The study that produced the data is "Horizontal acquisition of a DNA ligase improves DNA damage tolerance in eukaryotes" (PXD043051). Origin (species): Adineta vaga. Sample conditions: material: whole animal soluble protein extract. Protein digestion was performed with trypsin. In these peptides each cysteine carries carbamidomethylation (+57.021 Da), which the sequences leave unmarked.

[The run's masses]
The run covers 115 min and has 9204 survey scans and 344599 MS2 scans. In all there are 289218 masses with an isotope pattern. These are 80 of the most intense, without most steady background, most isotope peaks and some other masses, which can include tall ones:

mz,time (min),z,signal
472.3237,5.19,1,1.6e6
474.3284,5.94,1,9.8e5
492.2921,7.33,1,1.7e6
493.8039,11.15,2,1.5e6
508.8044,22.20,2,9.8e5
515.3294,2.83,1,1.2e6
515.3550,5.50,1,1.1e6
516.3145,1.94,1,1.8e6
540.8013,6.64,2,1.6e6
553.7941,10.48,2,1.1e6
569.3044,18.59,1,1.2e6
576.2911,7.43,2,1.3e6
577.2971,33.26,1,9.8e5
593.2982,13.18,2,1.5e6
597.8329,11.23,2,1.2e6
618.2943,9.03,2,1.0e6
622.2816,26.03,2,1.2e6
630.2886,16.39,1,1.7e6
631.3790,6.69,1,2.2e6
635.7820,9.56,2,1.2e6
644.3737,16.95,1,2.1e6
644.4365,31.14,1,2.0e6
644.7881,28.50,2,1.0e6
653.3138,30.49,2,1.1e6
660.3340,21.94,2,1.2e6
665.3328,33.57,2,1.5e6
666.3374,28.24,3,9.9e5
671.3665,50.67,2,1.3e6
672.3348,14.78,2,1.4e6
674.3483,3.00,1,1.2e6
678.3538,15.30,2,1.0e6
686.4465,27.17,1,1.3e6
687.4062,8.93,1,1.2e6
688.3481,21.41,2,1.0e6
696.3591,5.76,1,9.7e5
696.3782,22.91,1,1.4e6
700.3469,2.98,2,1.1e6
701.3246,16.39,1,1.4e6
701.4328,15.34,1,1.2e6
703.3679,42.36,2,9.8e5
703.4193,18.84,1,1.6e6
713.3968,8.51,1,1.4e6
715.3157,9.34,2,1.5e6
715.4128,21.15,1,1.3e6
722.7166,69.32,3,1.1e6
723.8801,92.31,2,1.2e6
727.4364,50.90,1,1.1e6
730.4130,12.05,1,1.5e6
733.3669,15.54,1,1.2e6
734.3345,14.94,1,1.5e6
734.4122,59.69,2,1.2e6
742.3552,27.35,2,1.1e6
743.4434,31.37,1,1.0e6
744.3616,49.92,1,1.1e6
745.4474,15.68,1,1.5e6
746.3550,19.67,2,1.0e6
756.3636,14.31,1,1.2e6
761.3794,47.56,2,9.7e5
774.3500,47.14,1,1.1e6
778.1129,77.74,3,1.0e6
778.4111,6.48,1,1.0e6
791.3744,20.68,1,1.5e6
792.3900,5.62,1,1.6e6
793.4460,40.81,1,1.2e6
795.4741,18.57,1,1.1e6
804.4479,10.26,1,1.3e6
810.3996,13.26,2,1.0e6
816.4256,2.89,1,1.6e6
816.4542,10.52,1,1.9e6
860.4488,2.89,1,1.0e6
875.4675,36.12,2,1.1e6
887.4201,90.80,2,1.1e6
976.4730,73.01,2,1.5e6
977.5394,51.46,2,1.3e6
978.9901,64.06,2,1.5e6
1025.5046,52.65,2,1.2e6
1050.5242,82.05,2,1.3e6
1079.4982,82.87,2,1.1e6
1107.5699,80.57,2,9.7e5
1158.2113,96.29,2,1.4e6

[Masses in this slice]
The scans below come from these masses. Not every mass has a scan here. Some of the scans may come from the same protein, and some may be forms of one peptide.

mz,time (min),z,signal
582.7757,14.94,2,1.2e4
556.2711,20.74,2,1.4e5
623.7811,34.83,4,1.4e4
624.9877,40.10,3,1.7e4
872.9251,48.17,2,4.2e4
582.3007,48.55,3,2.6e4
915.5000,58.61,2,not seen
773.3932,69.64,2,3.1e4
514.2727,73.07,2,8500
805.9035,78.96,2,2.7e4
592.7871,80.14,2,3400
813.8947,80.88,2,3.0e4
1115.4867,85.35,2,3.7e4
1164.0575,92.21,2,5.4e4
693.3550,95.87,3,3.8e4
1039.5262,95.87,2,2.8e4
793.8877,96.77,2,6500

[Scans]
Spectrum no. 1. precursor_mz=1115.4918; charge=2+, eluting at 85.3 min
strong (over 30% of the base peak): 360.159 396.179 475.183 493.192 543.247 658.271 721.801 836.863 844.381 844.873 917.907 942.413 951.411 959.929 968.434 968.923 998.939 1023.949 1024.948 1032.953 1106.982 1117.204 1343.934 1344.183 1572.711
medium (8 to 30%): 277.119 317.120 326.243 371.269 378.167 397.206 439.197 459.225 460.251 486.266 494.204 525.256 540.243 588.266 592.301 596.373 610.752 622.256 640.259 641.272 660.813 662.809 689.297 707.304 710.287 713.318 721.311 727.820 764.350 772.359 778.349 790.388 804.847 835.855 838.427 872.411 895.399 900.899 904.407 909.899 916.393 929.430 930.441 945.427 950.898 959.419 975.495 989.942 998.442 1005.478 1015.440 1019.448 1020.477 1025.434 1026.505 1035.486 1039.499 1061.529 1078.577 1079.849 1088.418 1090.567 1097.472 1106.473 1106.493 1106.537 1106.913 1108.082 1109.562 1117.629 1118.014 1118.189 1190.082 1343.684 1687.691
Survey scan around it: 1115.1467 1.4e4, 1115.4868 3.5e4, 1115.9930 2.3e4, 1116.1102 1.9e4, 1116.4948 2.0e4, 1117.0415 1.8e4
Candidate: none found

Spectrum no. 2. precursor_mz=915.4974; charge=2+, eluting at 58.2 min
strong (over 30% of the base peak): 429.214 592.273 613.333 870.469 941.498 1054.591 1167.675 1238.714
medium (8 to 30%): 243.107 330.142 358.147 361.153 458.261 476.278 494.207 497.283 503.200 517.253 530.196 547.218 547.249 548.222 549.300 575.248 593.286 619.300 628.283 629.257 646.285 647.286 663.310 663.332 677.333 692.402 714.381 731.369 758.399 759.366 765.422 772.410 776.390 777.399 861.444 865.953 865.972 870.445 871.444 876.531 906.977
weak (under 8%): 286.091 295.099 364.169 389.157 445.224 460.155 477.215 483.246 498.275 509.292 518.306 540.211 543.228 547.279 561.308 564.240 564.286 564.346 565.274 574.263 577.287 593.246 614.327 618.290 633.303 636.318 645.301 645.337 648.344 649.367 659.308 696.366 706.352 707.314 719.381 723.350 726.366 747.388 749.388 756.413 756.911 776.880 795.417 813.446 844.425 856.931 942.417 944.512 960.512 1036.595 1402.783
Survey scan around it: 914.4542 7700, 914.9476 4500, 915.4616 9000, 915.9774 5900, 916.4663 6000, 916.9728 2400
Candidate: VSNQYAILAGVTHLSEK, probability 0.99
Protein: a variant or close relative of ubiquitinyl hydrolase 1 (EDS130_LOCUS357, A0A813MLP3, Adineta ricciae)
Peak assignments: 476.278 y4+, 613.333 y5+ +H, 714.381 y6+ +T, 813.446 y7+ +V, 870.469 y8+ +G, 941.498 y9+ +A, 1054.591 y10+ +L, 1167.675 y11+ +I, 1238.714 y12+ +A, 765.422 y14++ +QY, 865.953 y16++ +SN, 429.214 b4+, 592.273 b5+ +Y, 663.310 b6+ +A, 776.390 b7+ +I, 960.512 b9+ +LA, 458.261 y4-H2O+, 696.366 y6-H2O+, 1036.595 y10-H2O+, 756.413 y14-H2O++, 756.911 y14-NH3++, 574.263 b5-H2O+, 575.248 b5-NH3+, 645.301 b6-H2O+, 646.285 b6-NH3+, 759.366 b7-NH3+, 906.977 precursor-NH3++, 243.107 int. NQ, 330.142 int. SNQ

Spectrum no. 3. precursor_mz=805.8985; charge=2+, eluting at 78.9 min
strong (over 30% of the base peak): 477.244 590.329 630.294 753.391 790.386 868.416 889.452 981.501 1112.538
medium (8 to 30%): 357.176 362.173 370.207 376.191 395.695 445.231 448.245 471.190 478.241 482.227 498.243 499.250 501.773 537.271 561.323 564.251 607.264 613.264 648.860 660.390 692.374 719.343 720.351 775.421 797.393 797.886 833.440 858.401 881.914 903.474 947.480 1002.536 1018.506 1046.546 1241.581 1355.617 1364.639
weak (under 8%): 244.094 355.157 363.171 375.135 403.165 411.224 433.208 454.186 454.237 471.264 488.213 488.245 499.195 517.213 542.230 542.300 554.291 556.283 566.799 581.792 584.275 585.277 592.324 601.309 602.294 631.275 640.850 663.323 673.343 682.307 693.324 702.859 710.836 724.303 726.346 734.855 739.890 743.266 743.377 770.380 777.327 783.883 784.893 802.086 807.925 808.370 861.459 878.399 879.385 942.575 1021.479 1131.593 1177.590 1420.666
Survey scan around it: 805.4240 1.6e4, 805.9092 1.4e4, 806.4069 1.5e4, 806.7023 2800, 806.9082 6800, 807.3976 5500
Candidate: AALNEMIDYITSNR, probability 0.99
Protein: Serine/threonine protein phosphatase 2A regulatory subunit (XAT740_LOCUS14928, A0A814JDS3, Adineta ricciae)
Peak assignments: 376.191 y3+ +SNR, 477.244 y4+ +T, 590.329 y5+ +I, 753.391 y6+ +Y, 868.416 y7+ +D, 981.501 y8+ +I, 1112.538 y9+ +M, 1241.581 y10+ +E, 1355.617 y11+ +N, 734.855 y12++ +L, 770.380 y13++ +A, 370.207 b4+, 499.250 b5+ +E, 630.294 b6+ +M, 743.377 b7+ +I, 858.401 b8+ +D, 1021.479 b9+ +Y, 482.227 b5-NH3+, 613.264 b6-NH3+, 726.346 b7-NH3+, 602.294 a6+, 797.393 precursor-NH3++, 244.094 int. NE, 357.176 int. LNE, 375.135 int. NEM

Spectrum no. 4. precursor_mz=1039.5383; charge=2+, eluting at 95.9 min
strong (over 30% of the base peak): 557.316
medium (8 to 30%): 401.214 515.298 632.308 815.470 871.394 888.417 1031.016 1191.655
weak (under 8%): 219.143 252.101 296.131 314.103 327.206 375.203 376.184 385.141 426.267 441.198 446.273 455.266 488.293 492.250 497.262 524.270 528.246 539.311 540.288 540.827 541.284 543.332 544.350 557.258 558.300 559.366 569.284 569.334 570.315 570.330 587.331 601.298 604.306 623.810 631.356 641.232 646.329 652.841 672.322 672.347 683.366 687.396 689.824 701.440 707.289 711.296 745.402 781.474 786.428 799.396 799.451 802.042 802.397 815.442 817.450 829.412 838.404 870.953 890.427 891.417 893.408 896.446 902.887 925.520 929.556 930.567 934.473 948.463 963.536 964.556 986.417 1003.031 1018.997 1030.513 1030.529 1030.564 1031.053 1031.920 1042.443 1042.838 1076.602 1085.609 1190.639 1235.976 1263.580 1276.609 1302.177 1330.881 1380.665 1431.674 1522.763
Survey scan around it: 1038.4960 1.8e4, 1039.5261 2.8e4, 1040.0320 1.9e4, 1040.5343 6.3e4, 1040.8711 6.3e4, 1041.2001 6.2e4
Candidate: FVLNLLDLFDSEDPRER, probability 0.90
Protein: a variant or close relative of Serine/threonine protein phosphatase 2A regulatory subunit (XAT740_LOCUS14928, A0A814JDS3, Adineta ricciae)
Peak assignments: 557.316 y4+, 672.347 y5+ +D, 888.417 y7+ +SE, 1263.580 y10+ +LFD, 632.308 y10++, 689.824 y11++ +D, 815.470 b7+, 1190.639 b10+ +LFD, 539.311 y4-H2O+, 540.288 y4-NH3+, 871.394 y7-NH3+, 986.417 y8-NH3+, 569.334 b5-H2O+, 570.330 b5-NH3+, 1030.529 precursor-H2O++, 1031.016 precursor-NH3++, 327.206 int. VLN

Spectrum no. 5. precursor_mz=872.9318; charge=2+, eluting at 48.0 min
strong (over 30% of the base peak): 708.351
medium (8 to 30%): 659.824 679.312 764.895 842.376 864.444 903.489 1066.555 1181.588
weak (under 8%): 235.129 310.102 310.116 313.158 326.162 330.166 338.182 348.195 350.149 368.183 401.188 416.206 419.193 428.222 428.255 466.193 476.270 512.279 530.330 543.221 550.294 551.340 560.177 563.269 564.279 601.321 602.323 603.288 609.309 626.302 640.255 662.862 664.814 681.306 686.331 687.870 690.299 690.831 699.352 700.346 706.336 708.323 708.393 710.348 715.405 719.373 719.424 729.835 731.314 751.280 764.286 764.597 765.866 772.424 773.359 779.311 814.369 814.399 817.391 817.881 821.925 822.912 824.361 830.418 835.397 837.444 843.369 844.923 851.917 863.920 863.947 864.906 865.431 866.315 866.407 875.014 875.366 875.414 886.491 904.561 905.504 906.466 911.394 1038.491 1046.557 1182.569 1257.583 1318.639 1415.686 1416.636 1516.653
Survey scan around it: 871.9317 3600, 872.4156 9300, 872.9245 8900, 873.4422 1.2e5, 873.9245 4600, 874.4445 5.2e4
Candidate: SELPHDYSTLNALER, probability 0.99
Protein: a variant or close relative of Serine/threonine protein phosphatase 2A regulatory subunit (XAT740_LOCUS14928, A0A814JDS3, Adineta ricciae)
Peak assignments: 602.323 y5+, 715.405 y6+ +L, 903.489 y8+ +ST, 1066.555 y9+ +Y, 1181.588 y10+ +D, 1318.639 y11+ +H, 659.824 y11++, 1415.686 y12+ +P, 708.351 y12++, 764.895 y13++ +L, 330.166 b3+ +SEL, 564.279 b5+ +PH, 679.312 b6+ +D, 842.376 b7+ +Y, 1257.583 b11+, 664.814 b12++ +A, 699.352 y12-H2O++, 824.361 b7-H2O+, 911.394 b8-H2O+, 563.269 b10-H2O++, 814.369 a7+, 863.920 precursor-H2O++, 350.149 int. PHD

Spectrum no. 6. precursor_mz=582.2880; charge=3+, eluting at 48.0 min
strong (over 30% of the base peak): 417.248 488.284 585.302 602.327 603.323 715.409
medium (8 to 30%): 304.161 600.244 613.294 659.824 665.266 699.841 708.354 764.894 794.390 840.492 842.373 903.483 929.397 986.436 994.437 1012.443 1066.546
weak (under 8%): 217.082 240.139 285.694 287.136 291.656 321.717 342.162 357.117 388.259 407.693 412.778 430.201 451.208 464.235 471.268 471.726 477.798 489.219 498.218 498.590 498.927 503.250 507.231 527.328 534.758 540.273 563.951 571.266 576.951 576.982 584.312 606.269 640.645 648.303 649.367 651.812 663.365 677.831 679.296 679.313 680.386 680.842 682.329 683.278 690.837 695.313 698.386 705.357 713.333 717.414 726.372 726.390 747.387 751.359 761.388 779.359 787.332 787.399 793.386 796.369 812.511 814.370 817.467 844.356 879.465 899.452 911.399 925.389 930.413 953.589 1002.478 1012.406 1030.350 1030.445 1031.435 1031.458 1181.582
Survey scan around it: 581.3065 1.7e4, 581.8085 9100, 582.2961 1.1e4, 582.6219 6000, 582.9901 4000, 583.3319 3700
Same neutral mass as scan 5, at another charge and at about the same time. Recurring here: scan 5's y5+, y6+, y8+, y9+, y10+, y11++, y12++ and y13++.
Candidate: SELPHDYSTLNALER, probability 0.99
Protein: a variant or close relative of Serine/threonine protein phosphatase 2A regulatory subunit (XAT740_LOCUS14928, A0A814JDS3, Adineta ricciae)
Peak assignments: 304.161 y2+ +ER, 417.248 y3+ +L, 488.284 y4+ +A, 602.327 y5+ +N, 715.409 y6+ +L, 903.483 y8+ +ST, 1066.546 y9+ +Y, 1181.582 y10+ +D, 659.824 y11++ +H, 708.354 y12++ +P, 764.894 y13++ +L, 217.082 b2+ +SE, 679.313 b6+, 842.373 b7+ +Y, 929.397 b8+ +S, 1030.445 b9+ +T, 287.136 y2-NH3+, 584.312 y5-H2O+, 585.302 y5-NH3+, 698.386 y6-NH3+, 699.841 y12-NH3++, 911.399 b8-H2O+, 1012.443 b9-H2O+, 814.370 a7+, 600.244 int. PHDYS, 1031.458 b9+ isotope

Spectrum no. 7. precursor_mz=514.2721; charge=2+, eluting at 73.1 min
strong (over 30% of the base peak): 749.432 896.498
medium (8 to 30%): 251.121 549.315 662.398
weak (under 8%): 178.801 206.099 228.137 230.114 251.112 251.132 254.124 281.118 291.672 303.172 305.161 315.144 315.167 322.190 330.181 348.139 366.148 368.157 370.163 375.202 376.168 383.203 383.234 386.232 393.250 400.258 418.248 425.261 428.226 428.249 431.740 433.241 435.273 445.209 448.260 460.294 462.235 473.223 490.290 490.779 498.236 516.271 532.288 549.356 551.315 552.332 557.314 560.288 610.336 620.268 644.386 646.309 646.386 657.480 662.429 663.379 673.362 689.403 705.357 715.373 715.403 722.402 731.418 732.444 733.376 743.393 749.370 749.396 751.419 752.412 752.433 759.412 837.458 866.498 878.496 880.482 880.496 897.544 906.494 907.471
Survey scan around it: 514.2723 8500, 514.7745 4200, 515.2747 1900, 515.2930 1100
Candidate: MFSINLFR, probability 0.99
Protein: Serine/threonine protein phosphatase 2A regulatory subunit (XAT740_LOCUS14928, A0A814JDS3, Adineta ricciae)
Peak assignments: 322.190 y2+ +FR, 435.273 y3+ +L, 549.315 y4+ +N, 662.398 y5+ +I, 749.432 y6+ +S, 896.498 y7+ +F, 366.148 b3+ +MFS, 305.161 y2-NH3+, 418.248 y3-NH3+, 532.288 y4-NH3+, 731.418 y6-H2O+, 878.496 y7-H2O+, 348.139 b3-H2O+, 251.121 a2+, 315.167 int. SIN, 375.202 int. NLF, 428.249 int. SINL, 462.235 int. FSIN

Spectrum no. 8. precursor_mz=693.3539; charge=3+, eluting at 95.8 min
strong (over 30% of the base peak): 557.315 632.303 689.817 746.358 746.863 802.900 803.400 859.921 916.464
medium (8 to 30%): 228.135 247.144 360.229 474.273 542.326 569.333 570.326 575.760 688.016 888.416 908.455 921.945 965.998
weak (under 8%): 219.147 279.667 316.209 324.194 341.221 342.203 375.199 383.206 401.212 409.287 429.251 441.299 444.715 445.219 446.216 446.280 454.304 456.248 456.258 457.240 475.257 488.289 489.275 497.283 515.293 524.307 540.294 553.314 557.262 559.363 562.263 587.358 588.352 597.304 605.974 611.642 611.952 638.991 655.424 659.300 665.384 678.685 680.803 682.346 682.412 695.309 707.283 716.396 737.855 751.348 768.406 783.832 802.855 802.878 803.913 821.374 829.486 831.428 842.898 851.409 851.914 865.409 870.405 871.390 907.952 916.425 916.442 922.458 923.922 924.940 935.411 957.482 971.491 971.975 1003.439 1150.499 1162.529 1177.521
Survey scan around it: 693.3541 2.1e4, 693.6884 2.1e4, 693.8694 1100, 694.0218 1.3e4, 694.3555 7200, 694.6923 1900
Same neutral mass as scan 4, in a different charge state and at about the same time. Shared peaks include scan 4's y4+, y7+, y10++ and y11++.
Candidate: FVLNLLDLFDSEDPRER, probability 0.99
Protein: a variant or close relative of Serine/threonine protein phosphatase 2A regulatory subunit (XAT740_LOCUS14928, A0A814JDS3, Adineta ricciae)
Peak assignments: 557.315 y4+, 888.416 y7+ +SED, 444.715 y7++, 1003.439 y8+ +D, 575.760 y9++ +F, 632.303 y10++ +L, 689.817 y11++ +D, 746.358 y12++ +L, 802.900 y13++ +L, 859.921 y14++ +N, 916.464 y15++ +L, 965.998 y16++ +V, 247.144 b2+ +FV, 360.229 b3+ +L, 474.273 b4+ +N, 587.358 b5+ +L, 540.294 y4-NH3+, 870.405 y7-H2O+, 871.390 y7-NH3+, 851.409 y14-NH3++, 907.952 y15-NH3++, 957.482 y16-NH3++, 456.258 b4-H2O+, 570.326 b5-NH3+, 219.147 a2+, 446.280 a4+, 559.363 a5+, 228.135 int. LN, 341.221 int. LNL, 342.203 int. LLD, 383.206 int. PRE, 454.304 int. LNLL, 456.248 int. NLLD, 746.863 y12++ isotope, 803.400 y13++ isotope, 851.914 y14-NH3++ isotope, 908.455 y15-NH3++ isotope

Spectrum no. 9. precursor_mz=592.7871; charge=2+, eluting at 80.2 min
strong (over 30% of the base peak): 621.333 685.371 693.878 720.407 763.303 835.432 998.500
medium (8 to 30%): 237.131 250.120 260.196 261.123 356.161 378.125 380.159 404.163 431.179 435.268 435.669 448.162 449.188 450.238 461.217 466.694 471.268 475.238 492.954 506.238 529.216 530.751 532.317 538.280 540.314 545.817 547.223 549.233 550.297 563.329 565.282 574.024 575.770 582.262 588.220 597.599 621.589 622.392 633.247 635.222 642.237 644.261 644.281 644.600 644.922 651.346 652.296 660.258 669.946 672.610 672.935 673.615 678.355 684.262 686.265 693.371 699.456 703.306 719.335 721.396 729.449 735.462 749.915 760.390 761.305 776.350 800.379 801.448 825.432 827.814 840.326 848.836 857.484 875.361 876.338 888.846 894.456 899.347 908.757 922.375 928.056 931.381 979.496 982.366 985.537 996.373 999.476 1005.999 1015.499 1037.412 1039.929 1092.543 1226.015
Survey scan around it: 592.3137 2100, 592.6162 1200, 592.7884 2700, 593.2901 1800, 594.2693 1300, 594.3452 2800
Candidate: WYDVADFLR, probability 0.95
Protein: ubiquitinyl hydrolase 1 (EDS130_LOCUS357, A0A813MLP3, Adineta ricciae)
Peak assignments: 435.268 y3+ +FLR, 550.297 y4+ +D, 621.333 y5+ +A, 720.407 y6+ +V, 835.432 y7+ +D, 998.500 y8+ +Y

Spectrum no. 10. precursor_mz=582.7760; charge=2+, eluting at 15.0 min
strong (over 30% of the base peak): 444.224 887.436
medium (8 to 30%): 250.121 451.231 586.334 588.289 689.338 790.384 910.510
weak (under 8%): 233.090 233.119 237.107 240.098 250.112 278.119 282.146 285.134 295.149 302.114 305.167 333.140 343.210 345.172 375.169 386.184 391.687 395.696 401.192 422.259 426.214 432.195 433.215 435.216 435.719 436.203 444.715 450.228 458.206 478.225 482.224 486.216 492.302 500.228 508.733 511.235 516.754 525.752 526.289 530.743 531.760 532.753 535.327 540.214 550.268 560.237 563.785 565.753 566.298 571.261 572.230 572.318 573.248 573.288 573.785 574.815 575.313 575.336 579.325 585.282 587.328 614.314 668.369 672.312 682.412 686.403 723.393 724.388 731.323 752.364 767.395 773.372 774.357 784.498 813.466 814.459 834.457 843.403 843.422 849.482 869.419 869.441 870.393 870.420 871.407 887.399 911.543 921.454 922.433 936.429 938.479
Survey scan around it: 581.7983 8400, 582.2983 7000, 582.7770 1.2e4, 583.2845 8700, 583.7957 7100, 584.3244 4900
Candidate: NYPTTHFER, probability 0.99
Protein: Anaphase-promoting complex subunit 7 (EDS130_LOCUS21778, A0A814MP94, Adineta ricciae)
Peak assignments: 451.231 y3+ +FER, 588.289 y4+ +H, 689.338 y5+ +T, 345.172 y5++, 790.384 y6+ +T, 395.696 y6++, 887.436 y7+ +P, 444.224 y7++, 525.752 y8++ +Y, 375.169 b3+ +NYP, 433.215 y3-H2O+, 571.261 y4-NH3+, 672.312 y5-NH3+, 869.419 y7-H2O+, 870.420 y7-NH3+, 435.216 y7-H2O++, 516.754 y8-H2O++, 458.206 b4-H2O+, 560.237 b5-NH3+, 250.121 a2+, 285.134 int. HF, 386.184 int. THF

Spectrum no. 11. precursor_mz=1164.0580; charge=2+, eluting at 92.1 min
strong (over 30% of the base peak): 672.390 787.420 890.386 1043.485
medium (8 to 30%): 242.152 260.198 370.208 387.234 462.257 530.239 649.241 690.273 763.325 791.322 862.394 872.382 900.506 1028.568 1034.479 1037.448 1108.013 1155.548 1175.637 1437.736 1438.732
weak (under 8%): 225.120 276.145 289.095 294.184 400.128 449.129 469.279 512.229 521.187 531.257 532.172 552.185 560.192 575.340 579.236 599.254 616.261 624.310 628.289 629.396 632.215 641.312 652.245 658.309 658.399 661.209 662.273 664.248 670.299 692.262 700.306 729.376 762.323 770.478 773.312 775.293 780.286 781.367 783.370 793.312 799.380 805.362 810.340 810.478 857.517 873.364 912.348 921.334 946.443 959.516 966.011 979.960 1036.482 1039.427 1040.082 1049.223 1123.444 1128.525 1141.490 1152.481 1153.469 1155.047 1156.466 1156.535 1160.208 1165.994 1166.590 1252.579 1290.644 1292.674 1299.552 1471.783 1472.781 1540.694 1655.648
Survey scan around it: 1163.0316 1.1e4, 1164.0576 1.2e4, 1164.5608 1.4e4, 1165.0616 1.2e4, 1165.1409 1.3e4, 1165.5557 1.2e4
Candidate: LQQCCTVFDFQLDPLSDLK, probability 0.99
Protein: Serine/threonine protein phosphatase 2A regulatory subunit (XAT740_LOCUS14928, A0A814JDS3, Adineta ricciae)
Peak assignments: 260.198 y2+ +LK, 462.257 y4+ +SD, 575.340 y5+ +L, 672.390 y6+ +P, 787.420 y7+ +D, 900.506 y8+ +L, 1028.568 y9+ +Q, 1175.637 y10+ +F, 1290.644 y11+ +D, 1437.736 y12+ +F, 1043.485 y17++, 242.152 b2+ +LQ, 370.208 b3+ +Q, 530.239 b4+ +C, 690.273 b5+ +C, 791.322 b6+ +T, 890.386 b7+ +V, 1037.448 b8+ +F, 1152.481 b9+ +D, 1299.552 b10+ +F, 1540.694 b12+ +QL, 1034.479 y17-H2O++, 225.120 b2-NH3+, 512.229 b4-H2O+, 773.312 b6-H2O+, 872.382 b7-H2O+, 873.364 b7-NH3+, 662.273 a5+, 763.325 a6+, 862.394 a7+, 1155.047 precursor-H2O++, 1155.548 precursor-NH3++, 289.095 int. QC, 449.129 int. QCC, 521.187 int. CCTV, 1438.732 y12+ isotope

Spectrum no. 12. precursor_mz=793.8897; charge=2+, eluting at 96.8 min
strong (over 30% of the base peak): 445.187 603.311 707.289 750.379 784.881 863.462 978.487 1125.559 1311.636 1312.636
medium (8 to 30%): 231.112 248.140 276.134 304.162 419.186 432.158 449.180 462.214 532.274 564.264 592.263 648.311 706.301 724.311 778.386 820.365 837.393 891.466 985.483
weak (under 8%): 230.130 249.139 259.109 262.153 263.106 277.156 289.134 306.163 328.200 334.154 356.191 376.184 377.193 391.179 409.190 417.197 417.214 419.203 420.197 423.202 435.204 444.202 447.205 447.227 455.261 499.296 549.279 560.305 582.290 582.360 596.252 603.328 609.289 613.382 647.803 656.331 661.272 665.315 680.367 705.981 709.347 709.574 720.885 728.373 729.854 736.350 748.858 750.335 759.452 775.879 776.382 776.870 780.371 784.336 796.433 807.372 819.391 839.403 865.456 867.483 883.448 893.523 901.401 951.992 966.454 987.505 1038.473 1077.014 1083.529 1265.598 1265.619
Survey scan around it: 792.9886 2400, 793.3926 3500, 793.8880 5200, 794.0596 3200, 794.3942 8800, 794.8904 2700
Candidate: no reliable match

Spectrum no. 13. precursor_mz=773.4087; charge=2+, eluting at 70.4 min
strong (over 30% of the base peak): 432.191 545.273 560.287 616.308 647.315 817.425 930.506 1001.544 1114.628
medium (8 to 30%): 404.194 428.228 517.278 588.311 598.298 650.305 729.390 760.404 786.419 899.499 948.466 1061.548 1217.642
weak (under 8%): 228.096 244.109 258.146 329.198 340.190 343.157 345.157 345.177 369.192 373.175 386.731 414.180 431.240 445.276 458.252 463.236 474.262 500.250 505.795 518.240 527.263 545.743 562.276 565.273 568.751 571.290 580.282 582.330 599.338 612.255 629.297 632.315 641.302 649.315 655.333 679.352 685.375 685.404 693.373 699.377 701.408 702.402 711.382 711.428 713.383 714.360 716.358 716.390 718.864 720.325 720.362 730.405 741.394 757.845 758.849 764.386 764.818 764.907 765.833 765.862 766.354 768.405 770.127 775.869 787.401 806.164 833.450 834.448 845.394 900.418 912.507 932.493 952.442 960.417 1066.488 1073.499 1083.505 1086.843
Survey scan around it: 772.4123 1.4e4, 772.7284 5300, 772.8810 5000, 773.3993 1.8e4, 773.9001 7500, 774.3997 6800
Candidate: STGWIALGISPAGGMK, probability 0.99
Protein: DOMON domain-containing protein (XAT740_LOCUS1708, A0A813QZ90, Adineta ricciae)
Peak assignments: 463.236 y5+, 560.287 y6+ +P, 647.315 y7+ +S, 760.404 y8+ +I, 817.425 y9+ +G, 930.506 y10+ +L, 1001.544 y11+ +A, 1114.628 y12+ +I, 432.191 b4+, 545.273 b5+ +I, 616.308 b6+ +A, 729.390 b7+ +L, 786.419 b8+ +G, 899.499 b9+ +I, 912.507 y10-H2O+, 228.096 b3-H2O+, 414.180 b4-H2O+, 527.263 b5-H2O+, 598.298 b6-H2O+, 711.382 b7-H2O+, 768.405 b8-H2O+, 404.194 a4+, 517.278 a5+, 588.311 a6+, 764.907 precursor-NH3++, 244.109 int. GW, 258.146 int. GIS, 345.157 int. TGW, 428.228 int. GWIA

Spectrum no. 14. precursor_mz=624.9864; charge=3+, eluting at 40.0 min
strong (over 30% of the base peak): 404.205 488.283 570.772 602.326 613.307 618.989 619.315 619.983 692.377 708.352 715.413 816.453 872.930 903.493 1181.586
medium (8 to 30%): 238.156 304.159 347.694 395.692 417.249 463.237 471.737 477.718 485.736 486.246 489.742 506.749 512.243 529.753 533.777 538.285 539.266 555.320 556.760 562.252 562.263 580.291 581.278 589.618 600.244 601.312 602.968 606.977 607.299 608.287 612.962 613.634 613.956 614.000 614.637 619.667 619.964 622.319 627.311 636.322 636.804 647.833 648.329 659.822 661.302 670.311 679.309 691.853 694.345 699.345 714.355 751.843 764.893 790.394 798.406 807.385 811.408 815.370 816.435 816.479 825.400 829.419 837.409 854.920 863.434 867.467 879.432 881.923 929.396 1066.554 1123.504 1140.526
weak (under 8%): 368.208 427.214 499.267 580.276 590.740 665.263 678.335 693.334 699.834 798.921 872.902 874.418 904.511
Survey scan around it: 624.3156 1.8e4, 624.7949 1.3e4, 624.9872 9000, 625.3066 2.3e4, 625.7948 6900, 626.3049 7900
Compared with scan 5, the neutral mass is about 128.09 Da heavier. The peaks in common include that scan's y5+, y6+, y8+, y9+, y10+, y11++, y12++ and y13++. Moved by the same mass: that scan's b5+ to 692.377 (b6+ here), b6+ to 807.385 (b7+ here).
Candidate: KSELPHDYSTLNALER, probability 0.99
Protein: a variant or close relative of Serine/threonine protein phosphatase 2A regulatory subunit (XAT740_LOCUS14928, A0A814JDS3, Adineta ricciae)
Peak assignments: 304.159 y2+ +ER, 417.249 y3+ +L, 488.283 y4+ +A, 602.326 y5+ +N, 715.413 y6+ +L, 816.453 y7+ +T, 903.493 y8+ +S, 1066.554 y9+ +Y, 533.777 y9++, 1181.586 y10+ +D, 659.822 y11++ +H, 708.352 y12++ +P, 764.893 y13++ +L, 829.419 y14++ +E, 872.930 y15++ +S, 555.320 b5+, 692.377 b6+ +H, 807.385 b7+ +D, 404.205 b7++, 485.736 b8++ +Y, 636.322 b11++ +STL, 693.334 b12++ +N, 699.345 y12-H2O++, 699.834 y12-NH3++, 538.285 b5-NH3+, 395.692 b7-NH3++, 1140.526 b10-H2O+, 570.772 b10-H2O++, 627.311 b11-H2O++, 618.989 precursor-H2O+++, 619.315 precursor-NH3+++, 600.244 int. PHDYS

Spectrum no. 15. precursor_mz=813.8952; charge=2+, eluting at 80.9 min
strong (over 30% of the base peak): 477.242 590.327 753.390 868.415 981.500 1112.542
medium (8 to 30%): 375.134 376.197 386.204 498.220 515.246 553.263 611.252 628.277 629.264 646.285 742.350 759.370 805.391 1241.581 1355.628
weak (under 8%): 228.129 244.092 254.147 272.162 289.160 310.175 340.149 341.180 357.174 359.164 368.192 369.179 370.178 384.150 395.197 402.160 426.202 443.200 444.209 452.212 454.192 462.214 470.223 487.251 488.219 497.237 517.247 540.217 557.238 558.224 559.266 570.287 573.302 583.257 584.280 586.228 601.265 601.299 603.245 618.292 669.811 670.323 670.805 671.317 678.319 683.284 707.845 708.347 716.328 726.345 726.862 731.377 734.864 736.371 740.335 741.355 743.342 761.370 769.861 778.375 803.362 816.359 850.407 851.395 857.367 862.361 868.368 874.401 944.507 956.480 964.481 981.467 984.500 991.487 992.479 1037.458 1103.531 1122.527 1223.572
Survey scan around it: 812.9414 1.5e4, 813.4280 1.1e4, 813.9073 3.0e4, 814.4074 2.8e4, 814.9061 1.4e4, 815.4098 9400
Compared with scan 3, the neutral mass is about 15.99 Da heavier. The peaks in common include scan 3's y3+, y4+, y5+, y6+, y7+ and y8+. Moved by the same mass, divided by the ion's charge: scan 3's b6+ to 646.285, b7+ to 759.370, b8+ to 874.401, b9+ to 1037.458, y13++ to 778.375.
Candidate: AALNEM(ox)IDYITSNR, probability 0.98
Protein: Serine/threonine protein phosphatase 2A regulatory subunit (XAT740_LOCUS14928, A0A814JDS3, Adineta ricciae)
Peak assignments: 289.160 y2+ +NR, 376.197 y3+ +S, 477.242 y4+ +T, 590.327 y5+ +I, 753.390 y6+ +Y, 868.415 y7+ +D, 981.500 y8+ +I, 778.375 y13++, 646.285 b6+, 759.370 b7+ +I, 874.401 b8+ +D, 1037.458 b9+ +Y, 359.164 y3-NH3+, 573.302 y5-NH3+, 736.371 y6-NH3+, 850.407 y7-H2O+, 851.395 y7-NH3+, 426.202 y7-NH3++, 964.481 y8-NH3+, 769.861 y13-NH3++, 628.277 b6-H2O+, 629.264 b6-NH3+, 741.355 b7-H2O+, 742.350 b7-NH3+, 857.367 b8-NH3+, 618.292 a6+, 731.377 a7+, 244.092 int. NE, 357.174 int. LNE

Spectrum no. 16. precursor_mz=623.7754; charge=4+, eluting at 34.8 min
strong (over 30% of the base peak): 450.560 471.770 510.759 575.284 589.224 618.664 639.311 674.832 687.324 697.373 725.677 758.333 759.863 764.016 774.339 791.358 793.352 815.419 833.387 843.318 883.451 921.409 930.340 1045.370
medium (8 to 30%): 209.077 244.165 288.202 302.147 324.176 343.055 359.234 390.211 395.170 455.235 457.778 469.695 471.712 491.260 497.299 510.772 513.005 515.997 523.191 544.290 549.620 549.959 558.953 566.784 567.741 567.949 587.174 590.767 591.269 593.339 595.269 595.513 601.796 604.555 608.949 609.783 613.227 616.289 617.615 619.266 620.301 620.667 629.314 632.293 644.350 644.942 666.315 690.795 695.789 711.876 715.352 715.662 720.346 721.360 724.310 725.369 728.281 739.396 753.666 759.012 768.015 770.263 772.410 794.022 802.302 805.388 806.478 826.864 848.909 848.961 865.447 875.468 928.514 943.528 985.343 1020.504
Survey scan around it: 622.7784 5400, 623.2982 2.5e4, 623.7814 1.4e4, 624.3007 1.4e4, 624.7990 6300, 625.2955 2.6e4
Candidate: DSDDRPDEDVAQEHWSNHLAR, probability 0.99
Protein: ubiquitinyl hydrolase 1 (EDS130_LOCUS357, A0A813MLP3, Adineta ricciae)
Peak assignments: 359.234 y3+ +LAR, 697.373 y6+ +SNH, 883.451 y7+ +W, 1020.504 y8+ +H, 510.759 y8++, 575.284 y9++ +E, 639.311 y10++ +Q, 674.832 y11++ +A, 687.324 y17+++, 725.677 y18+++ +D, 764.016 y19+++ +D, 589.224 b5+, 930.340 b8+ +PDE, 1045.370 b9+ +D, 523.191 b9++, 865.447 y7-H2O+, 666.315 y11-NH3++, 715.352 y12-H2O++, 728.281 b13-NH3++, 619.266 precursor-H2O++++, 395.170 int. QEH

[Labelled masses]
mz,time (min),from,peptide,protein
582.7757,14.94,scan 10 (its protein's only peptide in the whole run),NYPTTHFER,Anaphase-promoting complex subunit 7 (A0A814MP94) (rests on one peptide)
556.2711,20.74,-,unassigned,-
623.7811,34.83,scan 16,DSDDRPDEDVAQEHWSNHLAR,ubiquitinyl hydrolase 1 (A0A813MLP3)
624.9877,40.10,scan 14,KSELPHDYSTLNALER,a variant or close relative of Serine/threonine protein phosphatase 2A regulatory subunit (A0A814JDS3)
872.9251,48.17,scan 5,SELPHDYSTLNALER,a variant or close relative of Serine/threonine protein phosphatase 2A regulatory subunit (A0A814JDS3)
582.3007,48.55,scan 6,SELPHDYSTLNALER,a variant or close relative of Serine/threonine protein phosphatase 2A regulatory subunit (A0A814JDS3)
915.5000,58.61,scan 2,VSNQYAILAGVTHLSEK,a variant or close relative of ubiquitinyl hydrolase 1 (A0A813MLP3)
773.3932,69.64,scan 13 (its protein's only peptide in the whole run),STGWIALGISPAGGMK,DOMON domain-containing protein (A0A813QZ90) (rests on one peptide)
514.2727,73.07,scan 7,MFSINLFR,Serine/threonine protein phosphatase 2A regulatory subunit (A0A814JDS3)
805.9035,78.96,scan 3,AALNEMIDYITSNR,Serine/threonine protein phosphatase 2A regulatory subunit (A0A814JDS3)
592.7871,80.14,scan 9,WYDVADFLR,ubiquitinyl hydrolase 1 (A0A813MLP3)
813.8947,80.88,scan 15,AALNEM(ox)IDYITSNR,Serine/threonine protein phosphatase 2A regulatory subunit (A0A814JDS3)
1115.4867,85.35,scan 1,unassigned,-
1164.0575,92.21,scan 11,LQQCCTVFDFQLDPLSDLK,Serine/threonine protein phosphatase 2A regulatory subunit (A0A814JDS3)
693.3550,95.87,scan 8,FVLNLLDLFDSEDPRER,a variant or close relative of Serine/threonine protein phosphatase 2A regulatory subunit (A0A814JDS3)
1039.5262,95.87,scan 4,FVLNLLDLFDSEDPRER,a variant or close relative of Serine/threonine protein phosphatase 2A regulatory subunit (A0A814JDS3)
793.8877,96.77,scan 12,unassigned,-

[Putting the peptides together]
- Scans 2, 9 and 16: 3 peptides of ubiquitinyl hydrolase 1 (EDS130_LOCUS357, A0A813MLP3, Adineta ricciae) or of its close relatives.
- Scans 3, 4, 5, 6, 7, 8, 11, 14 and 15: 6 peptides of Serine/threonine protein phosphatase 2A regulatory subunit (XAT740_LOCUS14928, A0A814JDS3, Adineta ricciae) or of its close relatives.